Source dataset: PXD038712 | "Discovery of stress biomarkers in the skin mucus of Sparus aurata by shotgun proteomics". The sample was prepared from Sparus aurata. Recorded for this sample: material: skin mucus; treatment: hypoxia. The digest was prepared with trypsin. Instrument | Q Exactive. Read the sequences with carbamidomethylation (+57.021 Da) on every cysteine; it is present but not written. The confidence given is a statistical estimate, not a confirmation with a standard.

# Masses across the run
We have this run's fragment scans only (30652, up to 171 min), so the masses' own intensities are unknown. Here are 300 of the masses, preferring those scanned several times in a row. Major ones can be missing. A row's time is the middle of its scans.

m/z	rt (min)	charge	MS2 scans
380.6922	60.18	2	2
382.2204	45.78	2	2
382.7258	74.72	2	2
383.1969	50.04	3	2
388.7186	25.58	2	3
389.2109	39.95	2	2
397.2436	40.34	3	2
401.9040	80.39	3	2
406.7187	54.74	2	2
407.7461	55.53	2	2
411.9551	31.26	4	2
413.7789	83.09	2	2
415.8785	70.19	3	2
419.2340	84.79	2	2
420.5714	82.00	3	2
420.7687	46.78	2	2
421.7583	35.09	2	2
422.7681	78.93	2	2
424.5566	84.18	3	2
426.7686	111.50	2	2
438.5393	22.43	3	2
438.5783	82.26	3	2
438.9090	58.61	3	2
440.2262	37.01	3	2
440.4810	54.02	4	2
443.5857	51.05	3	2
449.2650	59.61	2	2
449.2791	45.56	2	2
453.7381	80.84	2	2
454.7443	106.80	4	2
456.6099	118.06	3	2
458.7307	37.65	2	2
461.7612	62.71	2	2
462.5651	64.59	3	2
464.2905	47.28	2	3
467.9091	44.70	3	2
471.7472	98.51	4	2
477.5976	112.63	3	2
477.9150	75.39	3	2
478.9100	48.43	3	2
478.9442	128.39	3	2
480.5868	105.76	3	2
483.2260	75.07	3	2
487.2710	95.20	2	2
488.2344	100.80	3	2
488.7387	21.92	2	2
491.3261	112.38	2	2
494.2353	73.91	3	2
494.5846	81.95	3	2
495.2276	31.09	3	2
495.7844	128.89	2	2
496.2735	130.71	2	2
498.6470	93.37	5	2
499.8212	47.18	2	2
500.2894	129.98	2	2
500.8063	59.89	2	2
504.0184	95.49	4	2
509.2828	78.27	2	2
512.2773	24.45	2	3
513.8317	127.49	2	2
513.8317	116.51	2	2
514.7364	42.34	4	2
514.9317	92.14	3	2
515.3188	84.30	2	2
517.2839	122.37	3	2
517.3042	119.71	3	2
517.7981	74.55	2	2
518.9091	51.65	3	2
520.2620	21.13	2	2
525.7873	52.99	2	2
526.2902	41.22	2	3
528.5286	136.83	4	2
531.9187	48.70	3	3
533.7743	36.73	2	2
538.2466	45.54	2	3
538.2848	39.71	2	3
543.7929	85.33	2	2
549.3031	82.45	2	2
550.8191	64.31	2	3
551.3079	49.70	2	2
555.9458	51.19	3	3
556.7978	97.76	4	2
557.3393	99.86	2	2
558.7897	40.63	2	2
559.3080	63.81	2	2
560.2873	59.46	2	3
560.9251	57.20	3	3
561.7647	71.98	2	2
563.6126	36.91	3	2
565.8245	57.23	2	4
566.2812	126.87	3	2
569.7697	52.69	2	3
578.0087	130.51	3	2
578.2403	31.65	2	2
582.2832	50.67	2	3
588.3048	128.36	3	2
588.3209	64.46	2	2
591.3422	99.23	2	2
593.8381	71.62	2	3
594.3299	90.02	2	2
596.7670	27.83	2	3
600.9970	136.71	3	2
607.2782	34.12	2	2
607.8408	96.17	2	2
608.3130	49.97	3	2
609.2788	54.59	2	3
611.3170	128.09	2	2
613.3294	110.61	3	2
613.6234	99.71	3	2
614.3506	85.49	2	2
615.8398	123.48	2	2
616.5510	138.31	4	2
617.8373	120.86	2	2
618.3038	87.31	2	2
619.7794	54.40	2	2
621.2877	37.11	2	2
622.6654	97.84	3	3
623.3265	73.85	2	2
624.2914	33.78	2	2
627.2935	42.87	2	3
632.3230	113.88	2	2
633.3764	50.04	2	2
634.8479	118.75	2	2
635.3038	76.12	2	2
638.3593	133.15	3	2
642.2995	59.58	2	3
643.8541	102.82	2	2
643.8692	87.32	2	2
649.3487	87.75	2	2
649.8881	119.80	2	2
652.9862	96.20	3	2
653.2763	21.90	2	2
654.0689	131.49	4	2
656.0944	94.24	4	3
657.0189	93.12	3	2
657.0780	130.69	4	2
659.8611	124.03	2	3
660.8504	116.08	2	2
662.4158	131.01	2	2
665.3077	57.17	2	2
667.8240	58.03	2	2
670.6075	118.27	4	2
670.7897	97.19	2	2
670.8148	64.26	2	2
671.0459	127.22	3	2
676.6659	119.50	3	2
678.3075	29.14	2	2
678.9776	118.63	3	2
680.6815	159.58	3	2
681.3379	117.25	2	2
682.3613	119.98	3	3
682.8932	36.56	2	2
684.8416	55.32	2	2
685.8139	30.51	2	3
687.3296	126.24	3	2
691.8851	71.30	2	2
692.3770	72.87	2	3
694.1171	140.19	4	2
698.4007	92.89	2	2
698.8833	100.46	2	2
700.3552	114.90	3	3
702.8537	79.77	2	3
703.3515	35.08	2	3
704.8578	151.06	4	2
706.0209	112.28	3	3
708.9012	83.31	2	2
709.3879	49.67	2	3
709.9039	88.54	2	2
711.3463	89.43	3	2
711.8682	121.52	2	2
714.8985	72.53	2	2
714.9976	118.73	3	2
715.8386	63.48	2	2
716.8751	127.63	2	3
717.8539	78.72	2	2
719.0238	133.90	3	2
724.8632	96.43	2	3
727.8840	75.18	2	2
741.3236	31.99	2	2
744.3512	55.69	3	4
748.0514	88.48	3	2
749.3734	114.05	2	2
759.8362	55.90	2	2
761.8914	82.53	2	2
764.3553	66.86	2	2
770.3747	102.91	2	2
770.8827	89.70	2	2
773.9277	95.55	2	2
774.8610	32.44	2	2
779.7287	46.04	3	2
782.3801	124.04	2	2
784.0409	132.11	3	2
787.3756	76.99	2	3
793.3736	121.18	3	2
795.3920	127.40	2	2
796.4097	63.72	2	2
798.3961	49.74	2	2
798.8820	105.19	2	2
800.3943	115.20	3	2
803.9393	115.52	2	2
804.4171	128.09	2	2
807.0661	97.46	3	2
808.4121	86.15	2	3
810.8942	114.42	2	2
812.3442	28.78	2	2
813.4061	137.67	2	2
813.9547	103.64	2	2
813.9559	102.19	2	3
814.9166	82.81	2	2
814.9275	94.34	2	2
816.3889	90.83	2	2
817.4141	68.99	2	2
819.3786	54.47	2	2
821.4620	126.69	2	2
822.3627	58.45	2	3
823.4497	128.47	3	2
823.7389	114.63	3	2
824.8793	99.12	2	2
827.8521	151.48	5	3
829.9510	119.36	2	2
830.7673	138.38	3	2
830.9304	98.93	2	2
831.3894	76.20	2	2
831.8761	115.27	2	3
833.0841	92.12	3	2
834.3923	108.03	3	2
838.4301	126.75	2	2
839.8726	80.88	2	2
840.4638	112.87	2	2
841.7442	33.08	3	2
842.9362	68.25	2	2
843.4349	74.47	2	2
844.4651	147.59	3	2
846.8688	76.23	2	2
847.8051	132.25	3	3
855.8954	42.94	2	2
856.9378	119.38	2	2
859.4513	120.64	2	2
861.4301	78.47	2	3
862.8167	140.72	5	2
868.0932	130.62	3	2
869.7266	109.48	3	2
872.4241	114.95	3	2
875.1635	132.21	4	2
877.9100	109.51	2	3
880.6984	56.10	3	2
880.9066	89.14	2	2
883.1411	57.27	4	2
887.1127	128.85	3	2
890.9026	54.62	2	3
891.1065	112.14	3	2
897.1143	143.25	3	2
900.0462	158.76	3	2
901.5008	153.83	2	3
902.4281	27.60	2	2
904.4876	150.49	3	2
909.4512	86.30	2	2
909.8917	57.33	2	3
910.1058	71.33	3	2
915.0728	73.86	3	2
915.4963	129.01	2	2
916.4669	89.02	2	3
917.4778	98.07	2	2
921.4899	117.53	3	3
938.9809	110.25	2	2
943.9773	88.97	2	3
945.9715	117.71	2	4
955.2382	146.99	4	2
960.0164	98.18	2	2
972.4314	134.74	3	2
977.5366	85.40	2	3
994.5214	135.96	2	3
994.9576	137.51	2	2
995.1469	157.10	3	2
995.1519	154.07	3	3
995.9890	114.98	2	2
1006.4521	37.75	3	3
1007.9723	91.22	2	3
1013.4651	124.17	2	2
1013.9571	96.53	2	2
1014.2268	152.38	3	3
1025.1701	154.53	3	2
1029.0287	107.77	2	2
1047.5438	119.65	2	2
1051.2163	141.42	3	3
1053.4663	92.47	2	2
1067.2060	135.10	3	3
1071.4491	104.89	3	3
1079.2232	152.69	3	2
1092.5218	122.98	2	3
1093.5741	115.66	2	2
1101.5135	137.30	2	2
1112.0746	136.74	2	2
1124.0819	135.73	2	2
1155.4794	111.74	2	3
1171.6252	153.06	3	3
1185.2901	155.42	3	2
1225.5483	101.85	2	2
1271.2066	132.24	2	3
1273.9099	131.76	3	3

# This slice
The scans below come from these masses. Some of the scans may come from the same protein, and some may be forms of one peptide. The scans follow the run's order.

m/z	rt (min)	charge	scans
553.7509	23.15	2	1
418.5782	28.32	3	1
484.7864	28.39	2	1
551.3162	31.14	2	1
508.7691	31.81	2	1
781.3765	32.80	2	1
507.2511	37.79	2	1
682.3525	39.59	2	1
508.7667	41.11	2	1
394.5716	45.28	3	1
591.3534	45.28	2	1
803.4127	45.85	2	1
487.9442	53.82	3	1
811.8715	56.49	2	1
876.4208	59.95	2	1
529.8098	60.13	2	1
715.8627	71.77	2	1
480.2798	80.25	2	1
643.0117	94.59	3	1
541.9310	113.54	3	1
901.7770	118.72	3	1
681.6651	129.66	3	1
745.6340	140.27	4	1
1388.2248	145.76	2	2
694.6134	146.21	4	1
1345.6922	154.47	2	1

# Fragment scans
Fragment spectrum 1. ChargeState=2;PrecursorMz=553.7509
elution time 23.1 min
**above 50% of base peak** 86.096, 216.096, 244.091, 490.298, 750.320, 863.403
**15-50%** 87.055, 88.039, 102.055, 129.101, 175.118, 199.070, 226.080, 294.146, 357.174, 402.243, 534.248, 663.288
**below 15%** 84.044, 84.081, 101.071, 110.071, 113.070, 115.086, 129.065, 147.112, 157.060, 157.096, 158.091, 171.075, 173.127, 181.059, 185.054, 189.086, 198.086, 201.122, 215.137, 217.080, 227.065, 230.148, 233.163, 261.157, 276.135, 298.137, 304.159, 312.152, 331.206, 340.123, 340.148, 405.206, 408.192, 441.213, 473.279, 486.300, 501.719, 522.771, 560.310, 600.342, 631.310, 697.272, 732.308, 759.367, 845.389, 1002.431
Leading candidate: NELSEETER
Chance of being right: 99%
Lower-ranked matches: none
Source protein: Envoplakin-like (LOC115575925, A0A671U1Y1)
Identified fragments:
- imm(E-H2O), 84.044
- imm(L/I), 86.096
- a1, 87.055
- imm(E), 102.055
- y1-NH3, 158.091
- internal-LS-CO, 173.127
- y1, 175.118
- internal-SE-CO, 189.086
- internal-SE-H2O, 199.070
- internal-LS, 201.122
- a2, 216.096
- internal-SE, 217.080
- b2-H2O, 226.080
- b2-NH3, 227.065
- b2, 244.091
- y2, 304.159
- b3-NH3, 340.148
- b3, 357.174
- y3, 405.206
- y4, 534.248
- y5, 663.288
- y6-H2O, 732.308
- y6, 750.320
- y7-H2O, 845.389
- y7, 863.403

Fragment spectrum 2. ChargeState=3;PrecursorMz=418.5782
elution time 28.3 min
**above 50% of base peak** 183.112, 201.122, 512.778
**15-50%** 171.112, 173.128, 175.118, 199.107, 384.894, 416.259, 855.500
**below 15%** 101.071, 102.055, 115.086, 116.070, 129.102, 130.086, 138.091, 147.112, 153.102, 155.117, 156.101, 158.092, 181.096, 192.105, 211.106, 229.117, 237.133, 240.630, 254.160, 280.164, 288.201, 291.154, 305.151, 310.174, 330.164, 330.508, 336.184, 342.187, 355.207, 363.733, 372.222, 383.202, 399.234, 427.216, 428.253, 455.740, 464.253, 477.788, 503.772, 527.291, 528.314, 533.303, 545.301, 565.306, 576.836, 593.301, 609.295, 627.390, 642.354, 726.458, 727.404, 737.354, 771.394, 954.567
Leading candidate: TPTVEVVRPQK
Chance of being right: 99%
Lower-ranked matches: none
Source protein: Envoplakin-like (LOC115575925, A0A671U1Y1)
Identified fragments:
- imm(Q), 101.071
- imm(E), 102.055
- y1-H2O, 129.102
- y1-NH3, 130.086
- y2^2+, 138.091
- y1, 147.112
- a2, 171.112
- b2-H2O, 181.096
- b2, 199.107
- internal-TVE, 330.164
- y6^2+, 363.733
- y3, 372.222
- y10^3+, 384.894
- internal-PTVE, 427.216
- y7^2+, 428.253
- y8^2+, 477.788
- y9^2+, 528.314
- b10-H2O^2+, 545.301
- y10^2+, 576.836
- y5, 627.390
- y6, 726.458
- y7, 855.500
- y8, 954.567

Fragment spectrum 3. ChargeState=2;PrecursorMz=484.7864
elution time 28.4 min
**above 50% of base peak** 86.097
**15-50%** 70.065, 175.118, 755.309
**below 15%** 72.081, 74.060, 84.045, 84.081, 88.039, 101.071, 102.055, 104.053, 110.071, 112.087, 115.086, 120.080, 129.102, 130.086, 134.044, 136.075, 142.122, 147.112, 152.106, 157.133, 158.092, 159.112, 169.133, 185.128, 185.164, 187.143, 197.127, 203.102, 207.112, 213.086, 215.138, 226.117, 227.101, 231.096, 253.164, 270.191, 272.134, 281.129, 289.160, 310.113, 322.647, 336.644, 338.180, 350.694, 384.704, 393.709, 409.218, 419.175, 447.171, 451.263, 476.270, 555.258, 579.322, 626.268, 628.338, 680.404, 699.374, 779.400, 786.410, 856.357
Leading candidate: LRAPLENR
Chance of being right: 99%
Lower-ranked matches: none
Source protein: a variant or close relative of Envoplakin-like (LOC115575925, A0A671U1Y1)
Identified fragments:
- imm(P), 70.065
- imm(E-H2O), 84.045
- imm(L/I), 86.097
- imm(E), 102.055
- imm(R-NH3), 112.087
- y1-NH3, 158.092
- y1, 175.118
- b2-NH3, 253.164
- b2, 270.191
- y2-NH3, 272.134
- y2, 289.160
- precursor-NH3^2+, 476.270
- y5, 628.338
- b6, 680.404
- y6, 699.374

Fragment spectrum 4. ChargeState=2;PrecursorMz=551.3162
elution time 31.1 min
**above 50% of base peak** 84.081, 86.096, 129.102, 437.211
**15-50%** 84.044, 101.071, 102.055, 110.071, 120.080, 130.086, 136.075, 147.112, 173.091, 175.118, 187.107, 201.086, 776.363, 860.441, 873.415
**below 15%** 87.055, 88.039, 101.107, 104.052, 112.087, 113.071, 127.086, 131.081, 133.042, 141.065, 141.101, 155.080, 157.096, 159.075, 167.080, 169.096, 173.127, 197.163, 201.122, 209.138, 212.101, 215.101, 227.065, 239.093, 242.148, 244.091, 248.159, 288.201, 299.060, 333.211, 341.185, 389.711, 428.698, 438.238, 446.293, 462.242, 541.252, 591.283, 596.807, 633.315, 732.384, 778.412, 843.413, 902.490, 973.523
Leading candidate: KIQVESELR
Chance of being right: 99%
Lower-ranked matches: none
Source protein: Envoplakin-like (LOC115575925, A0A671U1Y1)
Identified fragments:
- imm(E-H2O), 84.044
- imm(K-NH3), 84.081
- imm(L/I), 86.096
- imm(Q), 101.071
- a1, 101.107
- imm(E), 102.055
- imm(R-NH3), 112.087
- y1, 175.118
- y2, 288.201
- y5, 633.315
- y6, 732.384
- y7-NH3, 843.413
- y7, 860.441
- y8, 973.523

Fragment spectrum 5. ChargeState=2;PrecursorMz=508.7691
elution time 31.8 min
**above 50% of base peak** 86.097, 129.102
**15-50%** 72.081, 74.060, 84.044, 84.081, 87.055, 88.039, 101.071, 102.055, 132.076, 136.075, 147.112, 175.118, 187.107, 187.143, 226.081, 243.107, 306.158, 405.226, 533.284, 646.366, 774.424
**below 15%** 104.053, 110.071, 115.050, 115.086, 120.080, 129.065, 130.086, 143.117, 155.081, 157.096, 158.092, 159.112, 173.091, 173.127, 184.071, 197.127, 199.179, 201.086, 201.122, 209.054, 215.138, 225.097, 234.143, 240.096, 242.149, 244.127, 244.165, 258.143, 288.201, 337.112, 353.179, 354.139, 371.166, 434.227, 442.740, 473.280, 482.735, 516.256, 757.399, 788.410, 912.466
Leading candidate: NQQLQVMR
Chance of being right: 99%
Lower-ranked matches: none
Source protein: Envoplakin-like (LOC115575925, A0A671U1Y1)
Identified fragments:
- imm(V), 72.081
- imm(Q-NH3), 84.044
- imm(L/I), 86.097
- a1, 87.055
- imm(Q), 101.071
- imm(M), 104.053
- y1-NH3, 158.092
- y1, 175.118
- b2-H2O, 225.097
- b2-NH3, 226.081
- internal-QL, 242.149
- b2, 243.107
- y2, 306.158
- b3-NH3, 354.139
- b3, 371.166
- y3, 405.226
- y4-NH3, 516.256
- y4, 533.284
- y5, 646.366
- y6-NH3, 757.399
- y6, 774.424

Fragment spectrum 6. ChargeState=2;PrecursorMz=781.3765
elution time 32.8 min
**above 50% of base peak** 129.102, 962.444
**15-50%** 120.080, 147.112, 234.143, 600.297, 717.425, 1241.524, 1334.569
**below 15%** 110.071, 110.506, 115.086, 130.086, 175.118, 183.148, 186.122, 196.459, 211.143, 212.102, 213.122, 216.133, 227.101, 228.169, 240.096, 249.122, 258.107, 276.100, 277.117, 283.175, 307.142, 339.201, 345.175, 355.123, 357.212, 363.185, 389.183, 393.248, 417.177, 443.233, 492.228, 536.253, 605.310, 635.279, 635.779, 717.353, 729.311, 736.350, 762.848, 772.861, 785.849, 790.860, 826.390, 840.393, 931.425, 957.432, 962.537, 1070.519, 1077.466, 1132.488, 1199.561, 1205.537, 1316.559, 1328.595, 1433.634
Leading candidate: KVEQDPEMLEESK
Chance of being right: 99%
Lower-ranked matches: none
Source protein: Envoplakin-like (LOC115575925, A0A671U1Y1)
Identified fragments:
- y1-H2O, 129.102
- y1-NH3, 130.086
- y1, 147.112
- b2-NH3, 211.143
- y2-H2O, 216.133
- internal-PE, 227.101
- b2, 228.169
- y2, 234.143
- internal-EQ-H2O, 240.096
- internal-EQ, 258.107
- b3-H2O, 339.201
- y3-H2O, 345.175
- b3, 357.212
- y3, 363.185
- y4, 492.228
- b5, 600.297
- y5, 605.310
- internal-PEMLEE, 729.311
- y6, 736.350
- precursor-NH3^2+, 772.861
- b7, 826.390
- b8, 957.432
- y8, 962.444
- b9, 1070.519
- y9, 1077.466
- b10, 1199.561
- y10, 1205.537
- y11-H2O, 1316.559
- b11, 1328.595
- y11, 1334.569
- y12, 1433.634

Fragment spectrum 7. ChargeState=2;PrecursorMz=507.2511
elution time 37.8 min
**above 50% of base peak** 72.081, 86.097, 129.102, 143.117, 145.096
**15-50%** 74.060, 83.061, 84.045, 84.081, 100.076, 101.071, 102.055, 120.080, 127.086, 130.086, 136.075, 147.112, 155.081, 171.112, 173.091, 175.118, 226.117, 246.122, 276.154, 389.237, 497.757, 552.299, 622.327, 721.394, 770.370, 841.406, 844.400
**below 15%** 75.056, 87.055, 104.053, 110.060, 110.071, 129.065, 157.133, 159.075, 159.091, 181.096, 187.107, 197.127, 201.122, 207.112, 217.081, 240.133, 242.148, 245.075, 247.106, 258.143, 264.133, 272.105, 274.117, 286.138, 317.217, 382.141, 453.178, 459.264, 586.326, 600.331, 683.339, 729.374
Leading candidate: ATASMYLEK
Chance of being right: 99%
Lower-ranked matches: none
Source protein: Envoplakin-like (LOC115575925, A0A671U1Y1)
Identified fragments:
- imm(T), 74.060
- imm(E-H2O), 84.045
- imm(K-NH3), 84.081
- imm(L/I), 86.097
- imm(E), 102.055
- imm(M), 104.053
- y1-H2O, 129.102
- y1-NH3, 130.086
- imm(Y), 136.075
- a2, 145.096
- y1, 147.112
- b2-H2O, 155.081
- b2, 173.091
- b3-H2O, 226.117
- y2-H2O, 258.143
- y2, 276.154
- internal-SMY, 382.141
- y3, 389.237
- internal-ASMY, 453.178
- y4, 552.299
- y5, 683.339
- y6, 770.370
- y7, 841.406

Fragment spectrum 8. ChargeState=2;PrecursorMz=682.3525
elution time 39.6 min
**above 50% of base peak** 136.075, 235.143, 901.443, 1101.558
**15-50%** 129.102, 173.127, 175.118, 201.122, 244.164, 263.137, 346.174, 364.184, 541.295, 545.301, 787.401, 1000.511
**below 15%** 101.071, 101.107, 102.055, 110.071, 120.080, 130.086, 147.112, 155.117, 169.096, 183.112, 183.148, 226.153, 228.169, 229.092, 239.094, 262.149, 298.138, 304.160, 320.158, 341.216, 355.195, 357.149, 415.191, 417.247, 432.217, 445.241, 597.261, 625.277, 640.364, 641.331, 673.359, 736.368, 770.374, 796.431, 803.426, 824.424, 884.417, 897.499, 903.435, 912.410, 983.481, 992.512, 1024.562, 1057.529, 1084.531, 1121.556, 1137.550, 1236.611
Leading candidate: YVTVNNQLQER
Chance of being right: 99%
Lower-ranked matches: none
Source protein: Envoplakin-like (LOC115575925, A0A671U1Y1)
Identified fragments:
- imm(Q), 101.071
- imm(E), 102.055
- imm(Y), 136.075
- internal-VT-CO, 173.127
- y1, 175.118
- internal-VT-H2O, 183.112
- internal-VT, 201.122
- internal-NN, 229.092
- a2, 235.143
- b2, 263.137
- y2, 304.160
- b3-H2O, 346.174
- internal-NNQ, 357.149
- b3, 364.184
- y3-NH3, 415.191
- y3, 432.217
- b4-H2O, 445.241
- y4, 545.301
- y5, 673.359
- y6-NH3, 770.374
- y6, 787.401
- y7-NH3, 884.417
- y7, 901.443
- y8-NH3, 983.481
- y8, 1000.511
- y9-NH3, 1084.531
- y9, 1101.558
Probably mixed in: KVGNYYVPAEPK/2 at m/z 682.86, with y1 147.112, b2 228.169, y2 244.164, y5 541.295, y6 640.364, y7 803.426, b7 824.424, b9 992.512, b10 1121.556, y10 1137.550, y11 1236.611

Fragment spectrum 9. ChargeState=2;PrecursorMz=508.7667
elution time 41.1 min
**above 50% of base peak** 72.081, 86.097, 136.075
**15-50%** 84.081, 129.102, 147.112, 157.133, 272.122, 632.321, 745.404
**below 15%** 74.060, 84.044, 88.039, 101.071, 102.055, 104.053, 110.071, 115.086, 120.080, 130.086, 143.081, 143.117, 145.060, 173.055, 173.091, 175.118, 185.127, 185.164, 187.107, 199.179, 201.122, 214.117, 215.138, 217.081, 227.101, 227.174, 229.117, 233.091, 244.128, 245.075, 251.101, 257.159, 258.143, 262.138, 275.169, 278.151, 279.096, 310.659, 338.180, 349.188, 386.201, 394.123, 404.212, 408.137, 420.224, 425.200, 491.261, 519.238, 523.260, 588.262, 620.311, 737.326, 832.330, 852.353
Leading candidate: DGVILDEQK
Chance of being right: 50%
Lower-ranked matches: DGVIIDEQK (50%)
I/L variants: identical fragment masses.
Source protein: Envoplakin-like (LOC115575925, A0A671U1Y1)
Identified fragments for the leading candidate:
- imm(V), 72.081
- imm(E-H2O), 84.044
- imm(K-NH3), 84.081
- imm(L/I), 86.097
- a1, 88.039
- imm(Q), 101.071
- imm(E), 102.055
- y1-H2O, 129.102
- y1-NH3, 130.086
- a2, 145.060
- y1, 147.112
- b2, 173.055
- internal-IL-CO, 199.179
- internal-LD-CO, 201.122
- internal-DE-CO, 217.081
- internal-IL, 227.174
- internal-LD, 229.117
- a3, 244.128
- internal-DE, 245.075
- y2-H2O, 257.159
- y2-NH3, 258.143
- b3, 272.122
- y2, 275.169
- y3-H2O, 386.201
- y3, 404.212
- y4, 519.238
- y5, 632.321
- y6, 745.404
Probably mixed in: YDDMAAAMK/2 at m/z 508.21, with y2 278.151, b2 279.096, y3 349.188, b3 394.123, y4 420.224, y5 491.261, y7 737.326, y8 852.353

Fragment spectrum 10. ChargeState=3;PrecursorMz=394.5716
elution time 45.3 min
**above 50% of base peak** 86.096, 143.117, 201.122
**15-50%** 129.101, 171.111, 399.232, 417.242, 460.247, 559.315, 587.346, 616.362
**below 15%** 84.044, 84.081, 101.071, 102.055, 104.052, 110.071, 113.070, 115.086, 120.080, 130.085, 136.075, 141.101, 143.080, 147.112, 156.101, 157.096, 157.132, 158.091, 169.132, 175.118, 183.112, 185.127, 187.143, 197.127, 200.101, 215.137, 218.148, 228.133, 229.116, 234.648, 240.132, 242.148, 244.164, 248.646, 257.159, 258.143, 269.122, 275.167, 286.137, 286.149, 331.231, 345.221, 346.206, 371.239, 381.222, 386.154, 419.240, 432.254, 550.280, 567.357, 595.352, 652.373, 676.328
Leading candidate: ERLPVGLAAQK
Chance of being right: 99%
Lower-ranked matches: none
Source protein: Envoplakin-like (LOC115575925, A0A671U1Y1)
Identified fragments:
- imm(E-H2O), 84.044
- imm(K-NH3), 84.081
- imm(L/I), 86.096
- imm(Q), 101.071
- a1, 102.055
- y1-H2O, 129.101
- y1-NH3, 130.085
- y1, 147.112
- b4-NH3^2+, 240.132
- internal-GLA, 242.148
- b4^2+, 248.646
- y2-H2O, 257.159
- y2-NH3, 258.143
- b2-NH3, 269.122
- y2, 275.167
- b2, 286.149
- y3, 346.206
- a3, 371.239
- b3-H2O, 381.222
- b3, 399.232
- y4, 417.242
- a5, 567.357
- y6, 587.346
- b5, 595.352
- b6, 652.373

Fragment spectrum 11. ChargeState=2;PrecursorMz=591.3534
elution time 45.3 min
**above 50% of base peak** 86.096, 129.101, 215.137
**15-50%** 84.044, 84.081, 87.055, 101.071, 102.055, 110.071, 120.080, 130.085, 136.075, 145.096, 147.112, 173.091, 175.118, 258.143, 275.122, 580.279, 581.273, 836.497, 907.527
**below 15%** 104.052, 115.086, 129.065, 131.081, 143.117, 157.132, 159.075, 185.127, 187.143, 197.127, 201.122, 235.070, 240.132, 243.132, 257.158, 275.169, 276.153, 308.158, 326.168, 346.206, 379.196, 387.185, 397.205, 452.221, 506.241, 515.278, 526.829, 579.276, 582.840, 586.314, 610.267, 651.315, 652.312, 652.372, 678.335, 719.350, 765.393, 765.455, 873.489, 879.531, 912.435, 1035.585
Same neutral mass as scan 10, at another charge and at about the same time. Shared peaks include that scan's b6, y1, y2 and y3.
Leading candidate: ERLPVGLAAQK
Chance of being right: 95%
Lower-ranked matches: none
Source protein: Envoplakin-like (LOC115575925, A0A671U1Y1)
Identified fragments:
- imm(E-H2O), 84.044
- imm(K-NH3), 84.081
- imm(L/I), 86.096
- imm(Q), 101.071
- a1, 102.055
- y1-H2O, 129.101
- y1-NH3, 130.085
- y1, 147.112
- y2-H2O, 257.158
- y2-NH3, 258.143
- y2, 275.169
- y3, 346.206
- y10^2+, 526.829
- precursor-NH3^2+, 582.840
- b6, 652.372
- b7, 765.455
- b8, 836.497
- a9, 879.531
- b9, 907.527
- b10, 1035.585

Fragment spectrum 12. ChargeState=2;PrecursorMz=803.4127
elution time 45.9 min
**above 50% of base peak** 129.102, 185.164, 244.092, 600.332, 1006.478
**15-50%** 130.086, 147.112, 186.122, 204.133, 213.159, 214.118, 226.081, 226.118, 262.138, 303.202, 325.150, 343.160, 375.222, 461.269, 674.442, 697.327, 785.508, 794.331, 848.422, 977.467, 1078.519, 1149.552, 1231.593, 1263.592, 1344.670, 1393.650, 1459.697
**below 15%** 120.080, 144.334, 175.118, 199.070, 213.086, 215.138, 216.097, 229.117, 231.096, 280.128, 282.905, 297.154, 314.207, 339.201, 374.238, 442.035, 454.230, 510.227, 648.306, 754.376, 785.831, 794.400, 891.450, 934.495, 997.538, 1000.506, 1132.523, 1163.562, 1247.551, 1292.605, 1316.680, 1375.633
Leading candidate: VLTEYERDPQLDK
Chance of being right: 98%
Lower-ranked matches: none
Source protein: Envoplakin-like (LOC115575925, A0A671U1Y1)
Identified fragments:
- y1-H2O, 129.102
- y1-NH3, 130.086
- y1, 147.112
- a2, 185.164
- internal-DP, 213.086
- b2, 213.159
- internal-LT, 215.138
- internal-PQ, 226.118
- internal-LD, 229.117
- internal-TE, 231.096
- y2, 262.138
- b3, 314.207
- internal-PQL, 339.201
- y3, 375.222
- internal-DPQL, 454.230
- y5, 600.332
- y11^2+, 697.327
- precursor-H2O^2+, 794.400
- b7, 891.450
- y8, 1000.506
- b8, 1006.478
- y9, 1163.562
- b10, 1231.593
- y10, 1292.605
- a11, 1316.680
- b11, 1344.670
- y11-H2O, 1375.633
- y11, 1393.650
- b12, 1459.697
Probably mixed in: ENVNATENCISAVGK/2 at m/z 803.38, with y2 204.133, b2 244.092, y3 303.202, b3 343.160, y4 374.238, y5 461.269, y8 848.422, y9 977.467, y10 1078.519, y11 1149.552, y12 1263.592

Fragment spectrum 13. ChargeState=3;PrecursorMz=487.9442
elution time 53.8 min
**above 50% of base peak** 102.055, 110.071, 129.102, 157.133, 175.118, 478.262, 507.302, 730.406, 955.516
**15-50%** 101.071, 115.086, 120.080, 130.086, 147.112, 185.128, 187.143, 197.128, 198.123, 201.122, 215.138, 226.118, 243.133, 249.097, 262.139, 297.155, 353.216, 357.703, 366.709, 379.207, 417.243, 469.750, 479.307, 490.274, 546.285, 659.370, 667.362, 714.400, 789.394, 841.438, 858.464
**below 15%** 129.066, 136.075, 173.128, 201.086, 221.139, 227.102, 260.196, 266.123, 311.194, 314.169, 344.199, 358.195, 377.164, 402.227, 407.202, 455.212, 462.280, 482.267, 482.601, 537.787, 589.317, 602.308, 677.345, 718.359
Leading candidate: KLQHPQALEIER
Chance of being right: 99%
Lower-ranked matches: none
Source protein: Envoplakin-like (LOC115575925, A0A671U1Y1)
Identified fragments:
- imm(Q), 101.071
- imm(E), 102.055
- imm(H), 110.071
- internal-AL-CO, 157.133
- y1, 175.118
- internal-AL, 185.128
- internal-PQ-CO, 198.123
- internal-LE-CO, 215.138
- internal-PQ, 226.118
- internal-LE, 243.133
- internal-QH, 266.123
- internal-PQA, 297.155
- internal-ALE, 314.169
- b3-NH3, 353.216
- b6-H2O^2+, 357.703
- b6-NH3^2+, 358.195
- b6^2+, 366.709
- internal-LQH, 379.207
- b7^2+, 402.227
- y3, 417.243
- y8-NH3^2+, 469.750
- y8^2+, 478.262
- a4, 479.307
- precursor-NH3^3+, 482.267
- precursor-NH3^3+ 13C, 482.601
- b4-NH3, 490.274
- b4, 507.302
- y9-H2O^2+, 537.787
- y4, 546.285
- y10-NH3^2+, 602.308
- y5, 659.370
- y11^2+, 667.362
- b6-H2O, 714.400
- y6, 730.406
- y7-NH3, 841.438
- y7, 858.464
- y8, 955.516

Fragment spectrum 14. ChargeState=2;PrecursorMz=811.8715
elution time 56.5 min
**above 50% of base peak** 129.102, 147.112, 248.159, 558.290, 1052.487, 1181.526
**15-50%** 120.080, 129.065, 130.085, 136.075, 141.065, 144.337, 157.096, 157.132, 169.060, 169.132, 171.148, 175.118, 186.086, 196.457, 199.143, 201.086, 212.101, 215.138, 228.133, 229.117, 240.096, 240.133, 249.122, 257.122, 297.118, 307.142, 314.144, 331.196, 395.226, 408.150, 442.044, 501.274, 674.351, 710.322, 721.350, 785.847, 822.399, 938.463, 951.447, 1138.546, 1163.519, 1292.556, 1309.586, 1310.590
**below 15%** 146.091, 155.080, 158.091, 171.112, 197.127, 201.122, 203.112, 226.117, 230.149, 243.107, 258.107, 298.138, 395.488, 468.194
Leading candidate: ANQQETETYYFTK
Chance of being right: 99%
Lower-ranked matches: none
Source protein: Rho GTPase activating protein 4 (ARHGAP4, A0A671UBH8)
Identified fragments:
- imm(F), 120.080
- y1-H2O, 129.102
- y1-NH3, 130.085
- imm(Y), 136.075
- y1, 147.112
- a2, 158.091
- b2-NH3, 169.060
- b2, 186.086
- y2-H2O, 230.149
- internal-QE-H2O, 240.096
- internal-NQ, 243.107
- y2, 248.159
- internal-FT, 249.122
- internal-QQ, 257.122
- internal-QE, 258.107
- b3-NH3, 297.118
- b3, 314.144
- y3, 395.226
- y4, 558.290
- y11-H2O^2+, 710.322
- y5, 721.350
- y6, 822.399
- y7, 951.447
- y8, 1052.487
- y9-H2O, 1163.519
- y9, 1181.526
- y10-NH3, 1292.556
- y10, 1309.586
- y10 13C, 1310.590

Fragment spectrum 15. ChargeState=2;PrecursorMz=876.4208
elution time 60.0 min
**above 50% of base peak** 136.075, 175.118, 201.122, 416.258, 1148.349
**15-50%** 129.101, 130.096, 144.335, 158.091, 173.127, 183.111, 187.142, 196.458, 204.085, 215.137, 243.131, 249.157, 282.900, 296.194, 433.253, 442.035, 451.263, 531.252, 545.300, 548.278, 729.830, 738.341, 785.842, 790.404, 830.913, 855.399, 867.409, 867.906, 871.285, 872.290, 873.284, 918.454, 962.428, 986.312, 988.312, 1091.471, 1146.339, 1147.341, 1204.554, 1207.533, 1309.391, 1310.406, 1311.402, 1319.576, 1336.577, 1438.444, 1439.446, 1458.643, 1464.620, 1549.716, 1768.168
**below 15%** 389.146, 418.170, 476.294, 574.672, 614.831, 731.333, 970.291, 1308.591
Leading candidate: IYRDLEQCEEQIR
Chance of being right: 99%
Lower-ranked matches: none
Source protein: a variant or close relative of Envoplakin-like (LOC115575925, A0A671U1Y1)
Identified fragments:
- imm(Y), 136.075
- y1-NH3, 158.091
- y1, 175.118
- internal-LE-CO, 215.137
- internal-LE, 243.131
- a2, 249.157
- y3, 416.258
- b3, 433.253
- b4-NH3, 531.252
- y4, 545.300
- b4, 548.278
- y11-NH3^2+, 729.830
- y11^2+, 738.341
- b6, 790.404
- precursor-H2O^2+, 867.409
- precursor-NH3^2+, 867.906
- b7, 918.454
- y7, 962.428
- y8, 1091.471
- y9, 1204.554
- b9, 1207.533
- y10, 1319.576
- b10, 1336.577
- y11-NH3, 1458.643
- b11, 1464.620

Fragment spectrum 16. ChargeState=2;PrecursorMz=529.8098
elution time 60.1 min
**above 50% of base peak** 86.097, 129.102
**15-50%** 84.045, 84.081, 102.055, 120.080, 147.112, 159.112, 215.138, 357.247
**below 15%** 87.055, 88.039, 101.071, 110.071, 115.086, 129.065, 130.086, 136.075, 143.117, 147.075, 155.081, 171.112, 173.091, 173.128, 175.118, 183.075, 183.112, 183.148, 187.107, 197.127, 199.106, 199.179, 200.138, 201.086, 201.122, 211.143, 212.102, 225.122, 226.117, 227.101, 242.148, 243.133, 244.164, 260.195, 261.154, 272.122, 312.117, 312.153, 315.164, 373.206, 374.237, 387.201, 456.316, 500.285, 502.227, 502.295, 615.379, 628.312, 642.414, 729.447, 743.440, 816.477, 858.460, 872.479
Leading candidate: ELSSSVVPLK
Chance of being right: 99%
Lower-ranked matches: none
Source protein: Envoplakin-like (LOC115575925, A0A671U1Y1)
Identified fragments:
- imm(E-H2O), 84.045
- imm(K-NH3), 84.081
- imm(L/I), 86.097
- a1, 102.055
- y1-H2O, 129.102
- y1-NH3, 130.086
- y1, 147.112
- a2, 215.138
- b2-H2O, 225.122
- b2, 243.133
- y2, 260.195
- b3-H2O, 312.153
- y3, 357.247
- internal-SSVV, 373.206
- y4, 456.316
- y6, 642.414
- y7, 729.447
- y8, 816.477

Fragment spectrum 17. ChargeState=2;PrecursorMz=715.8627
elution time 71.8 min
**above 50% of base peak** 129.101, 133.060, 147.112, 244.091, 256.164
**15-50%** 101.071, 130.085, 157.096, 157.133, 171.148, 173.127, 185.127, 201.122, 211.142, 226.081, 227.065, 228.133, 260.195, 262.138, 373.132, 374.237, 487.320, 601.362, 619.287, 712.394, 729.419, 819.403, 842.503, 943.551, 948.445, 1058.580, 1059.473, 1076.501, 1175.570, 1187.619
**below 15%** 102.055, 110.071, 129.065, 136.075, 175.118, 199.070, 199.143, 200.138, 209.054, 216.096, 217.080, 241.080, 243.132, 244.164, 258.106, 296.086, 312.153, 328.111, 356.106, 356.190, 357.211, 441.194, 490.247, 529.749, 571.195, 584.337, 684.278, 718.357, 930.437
Leading candidate: DQEDTLQNINIK
Chance of being right: 99%
Lower-ranked matches: none
Source protein: Envoplakin-like (LOC115575925, A0A671U1Y1)
Identified fragments:
- imm(Q), 101.071
- imm(E), 102.055
- y1-H2O, 129.101
- y1-NH3, 130.085
- y1, 147.112
- internal-DT-H2O, 199.070
- internal-NI-CO, 200.138
- a2, 216.096
- internal-DT, 217.080
- b2-H2O, 226.081
- b2-NH3, 227.065
- internal-NI, 228.133
- b2, 244.091
- internal-QE, 258.106
- y2, 260.195
- b3-NH3, 356.106
- internal-LQN, 356.190
- y3-NH3, 357.211
- b3, 373.132
- y3, 374.237
- y4, 487.320
- b5-H2O, 571.195
- y5-NH3, 584.337
- y5, 601.362
- b6-H2O, 684.278
- y6-NH3, 712.394
- y6, 729.419
- y7, 842.503
- y8, 943.551
- y9, 1058.580
- y10, 1187.619

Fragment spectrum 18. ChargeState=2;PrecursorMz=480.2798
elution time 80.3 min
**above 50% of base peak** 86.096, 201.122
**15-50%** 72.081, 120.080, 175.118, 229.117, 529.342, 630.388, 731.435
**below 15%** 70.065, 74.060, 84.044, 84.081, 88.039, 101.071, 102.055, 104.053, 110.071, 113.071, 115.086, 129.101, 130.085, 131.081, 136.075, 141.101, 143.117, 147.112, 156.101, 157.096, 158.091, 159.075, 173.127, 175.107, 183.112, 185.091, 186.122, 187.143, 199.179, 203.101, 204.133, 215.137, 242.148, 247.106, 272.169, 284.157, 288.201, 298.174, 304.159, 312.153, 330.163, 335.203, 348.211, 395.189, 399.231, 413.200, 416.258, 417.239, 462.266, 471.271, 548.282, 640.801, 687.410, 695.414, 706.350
Leading candidate: DLTTLQLR
Chance of being right: 99%
Lower-ranked matches: none
Source protein: Envoplakin-like (LOC115575925, A0A671U1Y1)
Identified fragments:
- imm(T), 74.060
- imm(Q-NH3), 84.044
- imm(L/I), 86.096
- a1, 88.039
- imm(Q), 101.071
- y1-NH3, 158.091
- internal-TT-CO, 175.107
- y1, 175.118
- internal-TT-H2O, 185.091
- internal-LT-CO, 187.143
- a2, 201.122
- internal-TT, 203.101
- internal-LT, 215.137
- b2, 229.117
- internal-LQ, 242.148
- y2, 288.201
- b3-H2O, 312.153
- b3, 330.163
- y3-NH3, 399.231
- b4-H2O, 413.200
- y3, 416.258
- precursor-H2O^2+, 471.271
- y4, 529.342
- y5, 630.388
- y6, 731.435

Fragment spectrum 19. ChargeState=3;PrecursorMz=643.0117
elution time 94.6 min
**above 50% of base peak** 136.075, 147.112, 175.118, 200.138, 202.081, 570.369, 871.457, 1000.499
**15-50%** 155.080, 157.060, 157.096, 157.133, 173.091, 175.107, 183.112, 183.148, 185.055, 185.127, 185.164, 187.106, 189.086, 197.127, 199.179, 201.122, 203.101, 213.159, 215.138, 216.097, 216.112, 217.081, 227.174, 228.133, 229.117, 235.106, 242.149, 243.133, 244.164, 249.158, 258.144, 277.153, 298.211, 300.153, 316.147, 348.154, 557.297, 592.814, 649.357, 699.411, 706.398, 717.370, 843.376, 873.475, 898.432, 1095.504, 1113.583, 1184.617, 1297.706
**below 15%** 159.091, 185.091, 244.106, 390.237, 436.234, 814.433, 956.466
Leading candidate: SNSEVLLALEGDEPAVKR
Chance of being right: 99%
Lower-ranked matches: none
Source protein: Envoplakin-like (LOC115575925, A0A671U1Y1)
Identified fragments:
- y1, 175.118
- b2-NH3, 185.055
- b2, 202.081
- internal-LLA, 298.211
- internal-LEG, 300.153
- internal-SEV, 316.147
- y8^2+, 436.234
- y10^2+, 557.297
- y5, 570.369
- y11^2+, 592.814
- y12^2+, 649.357
- y6, 699.411
- b8, 814.433
- y8, 871.457
- y9, 1000.499
- b11, 1113.583
- y11, 1184.617
- y12, 1297.706

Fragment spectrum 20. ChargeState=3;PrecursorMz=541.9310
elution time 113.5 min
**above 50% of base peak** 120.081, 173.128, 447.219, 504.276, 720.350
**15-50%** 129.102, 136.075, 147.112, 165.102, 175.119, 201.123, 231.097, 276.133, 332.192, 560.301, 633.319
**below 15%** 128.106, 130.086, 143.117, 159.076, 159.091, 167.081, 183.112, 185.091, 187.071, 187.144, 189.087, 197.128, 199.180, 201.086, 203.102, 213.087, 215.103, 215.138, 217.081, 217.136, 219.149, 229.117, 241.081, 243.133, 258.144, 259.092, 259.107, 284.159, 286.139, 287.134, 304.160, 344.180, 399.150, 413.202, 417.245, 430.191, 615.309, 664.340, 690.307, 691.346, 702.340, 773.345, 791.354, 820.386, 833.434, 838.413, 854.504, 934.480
Leading candidate: FQVDAETLSESLER
Chance of being right: 99%
Lower-ranked matches: none
Source protein: Envoplakin-like (LOC115575925, A0A671U1Y1)
Identified fragments:
- imm(F), 120.081
- internal-DA-CO, 159.076
- internal-LS-CO, 173.128
- y1, 175.119
- internal-LS-H2O, 183.112
- internal-DA, 187.071
- internal-TL-CO, 187.144
- internal-SE-CO, 189.087
- internal-TL-H2O, 197.128
- internal-AE, 201.086
- internal-LS, 201.123
- internal-ET-CO, 203.102
- internal-ET-H2O, 213.087
- internal-VD, 215.103
- internal-TL, 215.138
- internal-SE, 217.081
- internal-ET, 231.097
- internal-LE, 243.133
- b2-NH3, 259.107
- b2, 276.133
- internal-VDA, 286.139
- y2-NH3, 287.134
- y2, 304.160
- internal-ETL, 344.180
- y3, 417.245
- y4, 504.276
- y5-H2O, 615.309
- y5, 633.319
- b6, 690.307
- y6-H2O, 702.340
- y6, 720.350
- b7-H2O, 773.345
- b7, 791.354
- y7, 833.434
- y8, 934.480

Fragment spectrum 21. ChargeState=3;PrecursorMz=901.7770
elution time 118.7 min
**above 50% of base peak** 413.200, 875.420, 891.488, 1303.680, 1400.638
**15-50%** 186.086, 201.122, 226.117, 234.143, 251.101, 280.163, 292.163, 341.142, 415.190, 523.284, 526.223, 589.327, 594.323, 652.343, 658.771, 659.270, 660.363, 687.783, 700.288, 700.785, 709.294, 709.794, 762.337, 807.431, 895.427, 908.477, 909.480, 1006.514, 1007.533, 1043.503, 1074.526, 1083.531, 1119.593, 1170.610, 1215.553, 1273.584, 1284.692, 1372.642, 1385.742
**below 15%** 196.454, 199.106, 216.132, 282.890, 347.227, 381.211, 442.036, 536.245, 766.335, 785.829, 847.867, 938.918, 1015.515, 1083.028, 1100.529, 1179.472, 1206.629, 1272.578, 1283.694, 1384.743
Leading candidate: DYTRPELPAGDGQPSLDPTVAAAFSK
Chance of being right: 99%
Lower-ranked matches: none
Source protein: Polypyrimidine tract binding protein 2b (PTBP2, A0A671X158)
Identified fragments:
- internal-GQ, 186.086
- internal-PT, 199.106
- internal-SL, 201.122
- y2-H2O, 216.132
- internal-QP, 226.117
- y2, 234.143
- a2, 251.101
- internal-PAGD, 341.142
- y3, 381.211
- internal-PSLD, 413.200
- y5, 523.284
- internal-PAGDGQ, 526.223
- b4, 536.245
- y6, 594.323
- y13^2+, 652.343
- b6, 762.337
- b7, 875.420
- y9, 891.488
- y10, 1006.514
- a9, 1015.515
- b9, 1043.503
- b10, 1100.529
- y11, 1119.593
- y12, 1206.629
- b11, 1215.553
- b12, 1272.578
- b12 13C, 1273.584
- y13, 1303.680
- a13, 1372.642
- b13, 1400.638

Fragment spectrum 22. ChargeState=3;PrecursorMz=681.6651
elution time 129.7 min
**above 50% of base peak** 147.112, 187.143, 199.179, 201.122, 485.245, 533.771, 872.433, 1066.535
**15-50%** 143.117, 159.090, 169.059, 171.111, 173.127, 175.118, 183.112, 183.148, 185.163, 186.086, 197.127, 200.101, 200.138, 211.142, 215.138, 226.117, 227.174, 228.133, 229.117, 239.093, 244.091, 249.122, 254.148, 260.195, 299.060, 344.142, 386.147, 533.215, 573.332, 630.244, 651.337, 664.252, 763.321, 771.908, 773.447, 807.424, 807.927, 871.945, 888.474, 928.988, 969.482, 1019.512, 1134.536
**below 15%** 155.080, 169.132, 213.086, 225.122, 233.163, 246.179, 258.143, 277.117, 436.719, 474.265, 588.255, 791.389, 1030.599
Leading candidate: TLPGACFMVPPPDAEALEK
Chance of being right: 90%
Lower-ranked matches: none
Source protein: Envoplakin-like (LOC115575925, A0A671U1Y1)
Identified fragments:
- y1, 147.112
- a2, 187.143
- b2-H2O, 197.127
- b2, 215.138
- internal-PGA, 226.117
- y2-H2O, 258.143
- internal-PGAC, 386.147
- y8^2+, 436.719
- y9^2+, 485.245
- internal-PGACF, 533.215
- y10^2+, 533.771
- internal-PGACFM, 664.252
- y8, 872.433
- y9, 969.482
- y10, 1066.535

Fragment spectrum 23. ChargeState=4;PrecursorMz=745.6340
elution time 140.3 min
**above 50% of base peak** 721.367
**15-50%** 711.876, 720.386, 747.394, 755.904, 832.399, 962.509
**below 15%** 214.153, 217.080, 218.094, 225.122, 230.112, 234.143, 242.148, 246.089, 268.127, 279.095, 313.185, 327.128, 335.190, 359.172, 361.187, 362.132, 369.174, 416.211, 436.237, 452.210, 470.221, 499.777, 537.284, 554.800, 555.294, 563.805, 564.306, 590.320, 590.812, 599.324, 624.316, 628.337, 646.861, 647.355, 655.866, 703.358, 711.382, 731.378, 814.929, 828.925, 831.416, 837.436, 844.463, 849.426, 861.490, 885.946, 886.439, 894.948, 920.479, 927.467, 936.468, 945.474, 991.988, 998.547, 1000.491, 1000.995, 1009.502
Leading candidate: QIAAHNILHQAIEAYDTQLQPSTTTSK
Chance of being right: 99%
Lower-ranked matches: none
Source protein: Envoplakin-like (LOC115575925, A0A671U1Y1)
Identified fragments:
- a2, 214.153
- internal-DT, 217.080
- b2-NH3, 225.122
- internal-TQ, 230.112
- y2, 234.143
- b2, 242.148
- internal-YD, 279.095
- b3, 313.185
- y3, 335.190
- y7^2+, 361.187
- y8-H2O^2+, 416.211
- y4, 436.237
- b9^2+, 499.777
- y5, 537.284
- b10-H2O^2+, 554.800
- b10-NH3^2+, 555.294
- b10^2+, 563.805
- b10^2+ 13C, 564.306
- b11-H2O^2+, 590.320
- b11-NH3^2+, 590.812
- b11^2+, 599.324
- y6, 624.316
- b12-H2O^2+, 646.861
- b12-NH3^2+, 647.355
- b12^2+, 655.866
- y7-H2O, 703.358
- b13-H2O^2+, 711.382
- b13-NH3^2+, 711.876
- b13^2+, 720.386
- y7, 721.367
- b7-NH3, 731.378
- b14-NH3^2+, 747.394
- b14^2+, 755.904
- b15-NH3^2+, 828.925
- y8-H2O, 831.416
- y8-NH3, 832.399
- b15^2+, 837.436
- b8-NH3, 844.463
- y8, 849.426
- b8, 861.490
- b16-H2O^2+, 885.946
- b16-NH3^2+, 886.439
- b16^2+, 894.948
- b17-H2O^2+, 936.468
- b17^2+, 945.474
- y9, 962.509
- b9, 998.547
- b18-H2O^2+, 1000.491
- b18-NH3^2+, 1000.995
- b18^2+, 1009.502

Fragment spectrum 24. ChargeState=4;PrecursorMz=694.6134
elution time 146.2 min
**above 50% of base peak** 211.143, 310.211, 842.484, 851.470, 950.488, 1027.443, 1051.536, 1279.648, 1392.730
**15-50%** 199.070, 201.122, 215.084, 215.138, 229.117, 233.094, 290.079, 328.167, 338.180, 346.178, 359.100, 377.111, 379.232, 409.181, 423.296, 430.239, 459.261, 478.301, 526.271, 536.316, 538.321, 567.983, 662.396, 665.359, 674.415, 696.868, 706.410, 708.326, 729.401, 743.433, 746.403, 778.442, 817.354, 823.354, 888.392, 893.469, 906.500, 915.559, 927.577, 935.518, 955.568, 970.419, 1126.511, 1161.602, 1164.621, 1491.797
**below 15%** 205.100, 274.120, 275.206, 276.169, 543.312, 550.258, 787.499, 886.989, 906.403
Leading candidate: MTLLCESAPAPLVLDLTGDLENFKK
Chance of being right: 99%
Lower-ranked matches: none
Source protein: Rho GDP-dissociation inhibitor 1 (ARHGDIA, A0A671YPH1)
Identified fragments:
- internal-LD-CO, 201.122
- a2, 205.100
- internal-PL, 211.143
- b2-H2O, 215.084
- internal-TL, 215.138
- internal-LD, 229.117
- b2, 233.094
- internal-LC, 274.120
- y2, 275.206
- internal-FK, 276.169
- internal-CE, 290.079
- internal-PLV, 310.211
- b3-H2O, 328.167
- b3, 346.178
- internal-CES-H2O, 359.100
- internal-CES, 377.111
- internal-PAPL, 379.232
- internal-PLVL, 423.296
- b4, 459.261
- internal-PAPLV, 478.301
- y9^2+, 526.271
- y4, 536.316
- internal-PLVLD, 538.321
- y15^3+, 567.983
- y5, 665.359
- y12^2+, 696.868
- y13^2+, 746.403
- y6, 778.442
- b7-H2O, 817.354
- y15^2+, 851.470
- y16^2+, 886.989
- b8-H2O, 888.392
- y7, 893.469
- b8, 906.403
- y17^2+, 935.518
- y8, 950.488
- y9, 1051.536
- y10, 1164.621
- y11, 1279.648
- y12, 1392.730
- y13, 1491.797

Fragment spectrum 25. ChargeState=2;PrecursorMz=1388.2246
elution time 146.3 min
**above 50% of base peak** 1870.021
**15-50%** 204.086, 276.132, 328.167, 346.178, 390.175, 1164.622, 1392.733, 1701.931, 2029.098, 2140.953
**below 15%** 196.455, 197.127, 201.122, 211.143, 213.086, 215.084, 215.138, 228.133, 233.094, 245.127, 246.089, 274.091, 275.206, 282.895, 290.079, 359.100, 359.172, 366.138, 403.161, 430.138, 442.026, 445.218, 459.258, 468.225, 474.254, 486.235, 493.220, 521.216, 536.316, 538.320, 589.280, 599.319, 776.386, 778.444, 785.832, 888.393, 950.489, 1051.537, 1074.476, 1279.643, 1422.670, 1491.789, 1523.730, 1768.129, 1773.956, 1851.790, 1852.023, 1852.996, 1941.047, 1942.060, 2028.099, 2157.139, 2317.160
The same neutral mass as scan 24, in a different charge state and at about the same time. Recurring here: that scan's y4, y6, y8, y9, y10, y11, y12 and y13.
Leading candidate: MTLLCESAPAPLVLDLTGDLENFKK
Chance of being right: 99%
Lower-ranked matches: none
Source protein: Rho GDP-dissociation inhibitor 1 (ARHGDIA, A0A671YPH1)
Identified fragments:
- internal-TL-H2O, 197.127
- internal-PL, 211.143
- b2-H2O, 215.084
- internal-TL, 215.138
- b2, 233.094
- y2, 275.206
- internal-CE, 290.079
- b3-H2O, 328.167
- b3, 346.178
- internal-LCE, 403.161
- b4, 459.258
- y4, 536.316
- internal-PLVLD, 538.320
- y6, 778.444
- b8-H2O, 888.393
- y8, 950.489
- y9, 1051.537
- y10, 1164.622
- y11, 1279.643
- y12, 1392.733
- y13, 1491.789
- y15, 1701.931
- y17-H2O, 1852.023
- y17-NH3, 1852.996
- y17, 1870.021
- y18, 1941.047
- y18 13C, 1942.060
- y19, 2028.099
- y19 13C, 2029.098
- y20, 2157.139
- y21, 2317.160

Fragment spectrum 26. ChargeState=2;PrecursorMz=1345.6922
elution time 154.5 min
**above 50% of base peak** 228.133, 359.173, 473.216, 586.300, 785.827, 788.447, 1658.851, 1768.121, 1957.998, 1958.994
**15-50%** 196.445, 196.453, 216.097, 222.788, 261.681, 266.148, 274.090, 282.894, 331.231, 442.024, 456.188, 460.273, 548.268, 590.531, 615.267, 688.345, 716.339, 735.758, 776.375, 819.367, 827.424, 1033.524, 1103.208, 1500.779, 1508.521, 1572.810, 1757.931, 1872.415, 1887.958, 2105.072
Leading candidate: NLMNLFAEVSAENDQLLSQLEIAK
Chance of being right: 90%
Lower-ranked matches: none
Source protein: Envoplakin-like (LOC115575925, A0A671U1Y1)
Identified fragments:
- internal-SQ, 216.097
- b2, 228.133
- y3, 331.231
- b3, 359.173
- b4-NH3, 456.188
- y4, 460.273
- b4, 473.216
- b5, 586.300
- b6-NH3, 716.339
- y7, 788.447
- y13, 1500.779
- y15, 1658.851
- y16, 1757.931
- y18, 1957.998
- y18 13C, 1958.994
- y19, 2105.072

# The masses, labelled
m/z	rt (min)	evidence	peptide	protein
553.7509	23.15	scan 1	NELSEETER	Envoplakin-like (A0A671U1Y1)
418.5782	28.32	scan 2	TPTVEVVRPQK	Envoplakin-like (A0A671U1Y1)
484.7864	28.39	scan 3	LRAPLENR	a variant or close relative of Envoplakin-like (A0A671U1Y1)
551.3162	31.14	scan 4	KIQVESELR	Envoplakin-like (A0A671U1Y1)
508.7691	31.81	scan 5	NQQLQVMR	Envoplakin-like (A0A671U1Y1)
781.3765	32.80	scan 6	KVEQDPEMLEESK	Envoplakin-like (A0A671U1Y1)
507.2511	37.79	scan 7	ATASMYLEK	Envoplakin-like (A0A671U1Y1)
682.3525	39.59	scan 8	YVTVNNQLQER	Envoplakin-like (A0A671U1Y1)
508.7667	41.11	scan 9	DGVILDEQK (I or L uncertain)	Envoplakin-like (A0A671U1Y1)
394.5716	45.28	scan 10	ERLPVGLAAQK	Envoplakin-like (A0A671U1Y1)
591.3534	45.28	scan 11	ERLPVGLAAQK	Envoplakin-like (A0A671U1Y1)
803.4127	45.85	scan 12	VLTEYERDPQLDK	Envoplakin-like (A0A671U1Y1)
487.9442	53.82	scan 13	KLQHPQALEIER	Envoplakin-like (A0A671U1Y1)
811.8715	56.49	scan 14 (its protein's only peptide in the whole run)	ANQQETETYYFTK	ARHGAP4 (rests on one peptide)
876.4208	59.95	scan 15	IYRDLEQCEEQIR	a variant or close relative of Envoplakin-like (A0A671U1Y1)
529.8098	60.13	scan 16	ELSSSVVPLK	Envoplakin-like (A0A671U1Y1)
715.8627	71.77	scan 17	DQEDTLQNINIK	Envoplakin-like (A0A671U1Y1)
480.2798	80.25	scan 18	DLTTLQLR	Envoplakin-like (A0A671U1Y1)
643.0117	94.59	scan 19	SNSEVLLALEGDEPAVKR	Envoplakin-like (A0A671U1Y1)
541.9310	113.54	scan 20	FQVDAETLSESLER	Envoplakin-like (A0A671U1Y1)
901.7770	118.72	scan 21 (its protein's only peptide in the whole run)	DYTRPELPAGDGQPSLDPTVAAAFSK	PTBP2 (rests on one peptide)
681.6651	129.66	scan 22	TLPGACFMVPPPDAEALEK	Envoplakin-like (A0A671U1Y1)
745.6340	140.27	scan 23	QIAAHNILHQAIEAYDTQLQPSTTTSK	Envoplakin-like (A0A671U1Y1)
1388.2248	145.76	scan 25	MTLLCESAPAPLVLDLTGDLENFKK	ARHGDIA
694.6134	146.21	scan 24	MTLLCESAPAPLVLDLTGDLENFKK	ARHGDIA
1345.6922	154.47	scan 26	NLMNLFAEVSAENDQLLSQLEIAK	Envoplakin-like (A0A671U1Y1)

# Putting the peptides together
- Scans 1, 2, 3, 4, 5, 6, 7, 8, 9, 10, 11, 12, 13, 15, 16, 17, 18, 19, 20, 22, 23 and 26: 21 peptides of Envoplakin-like (LOC115575925, A0A671U1Y1) or of its close relatives.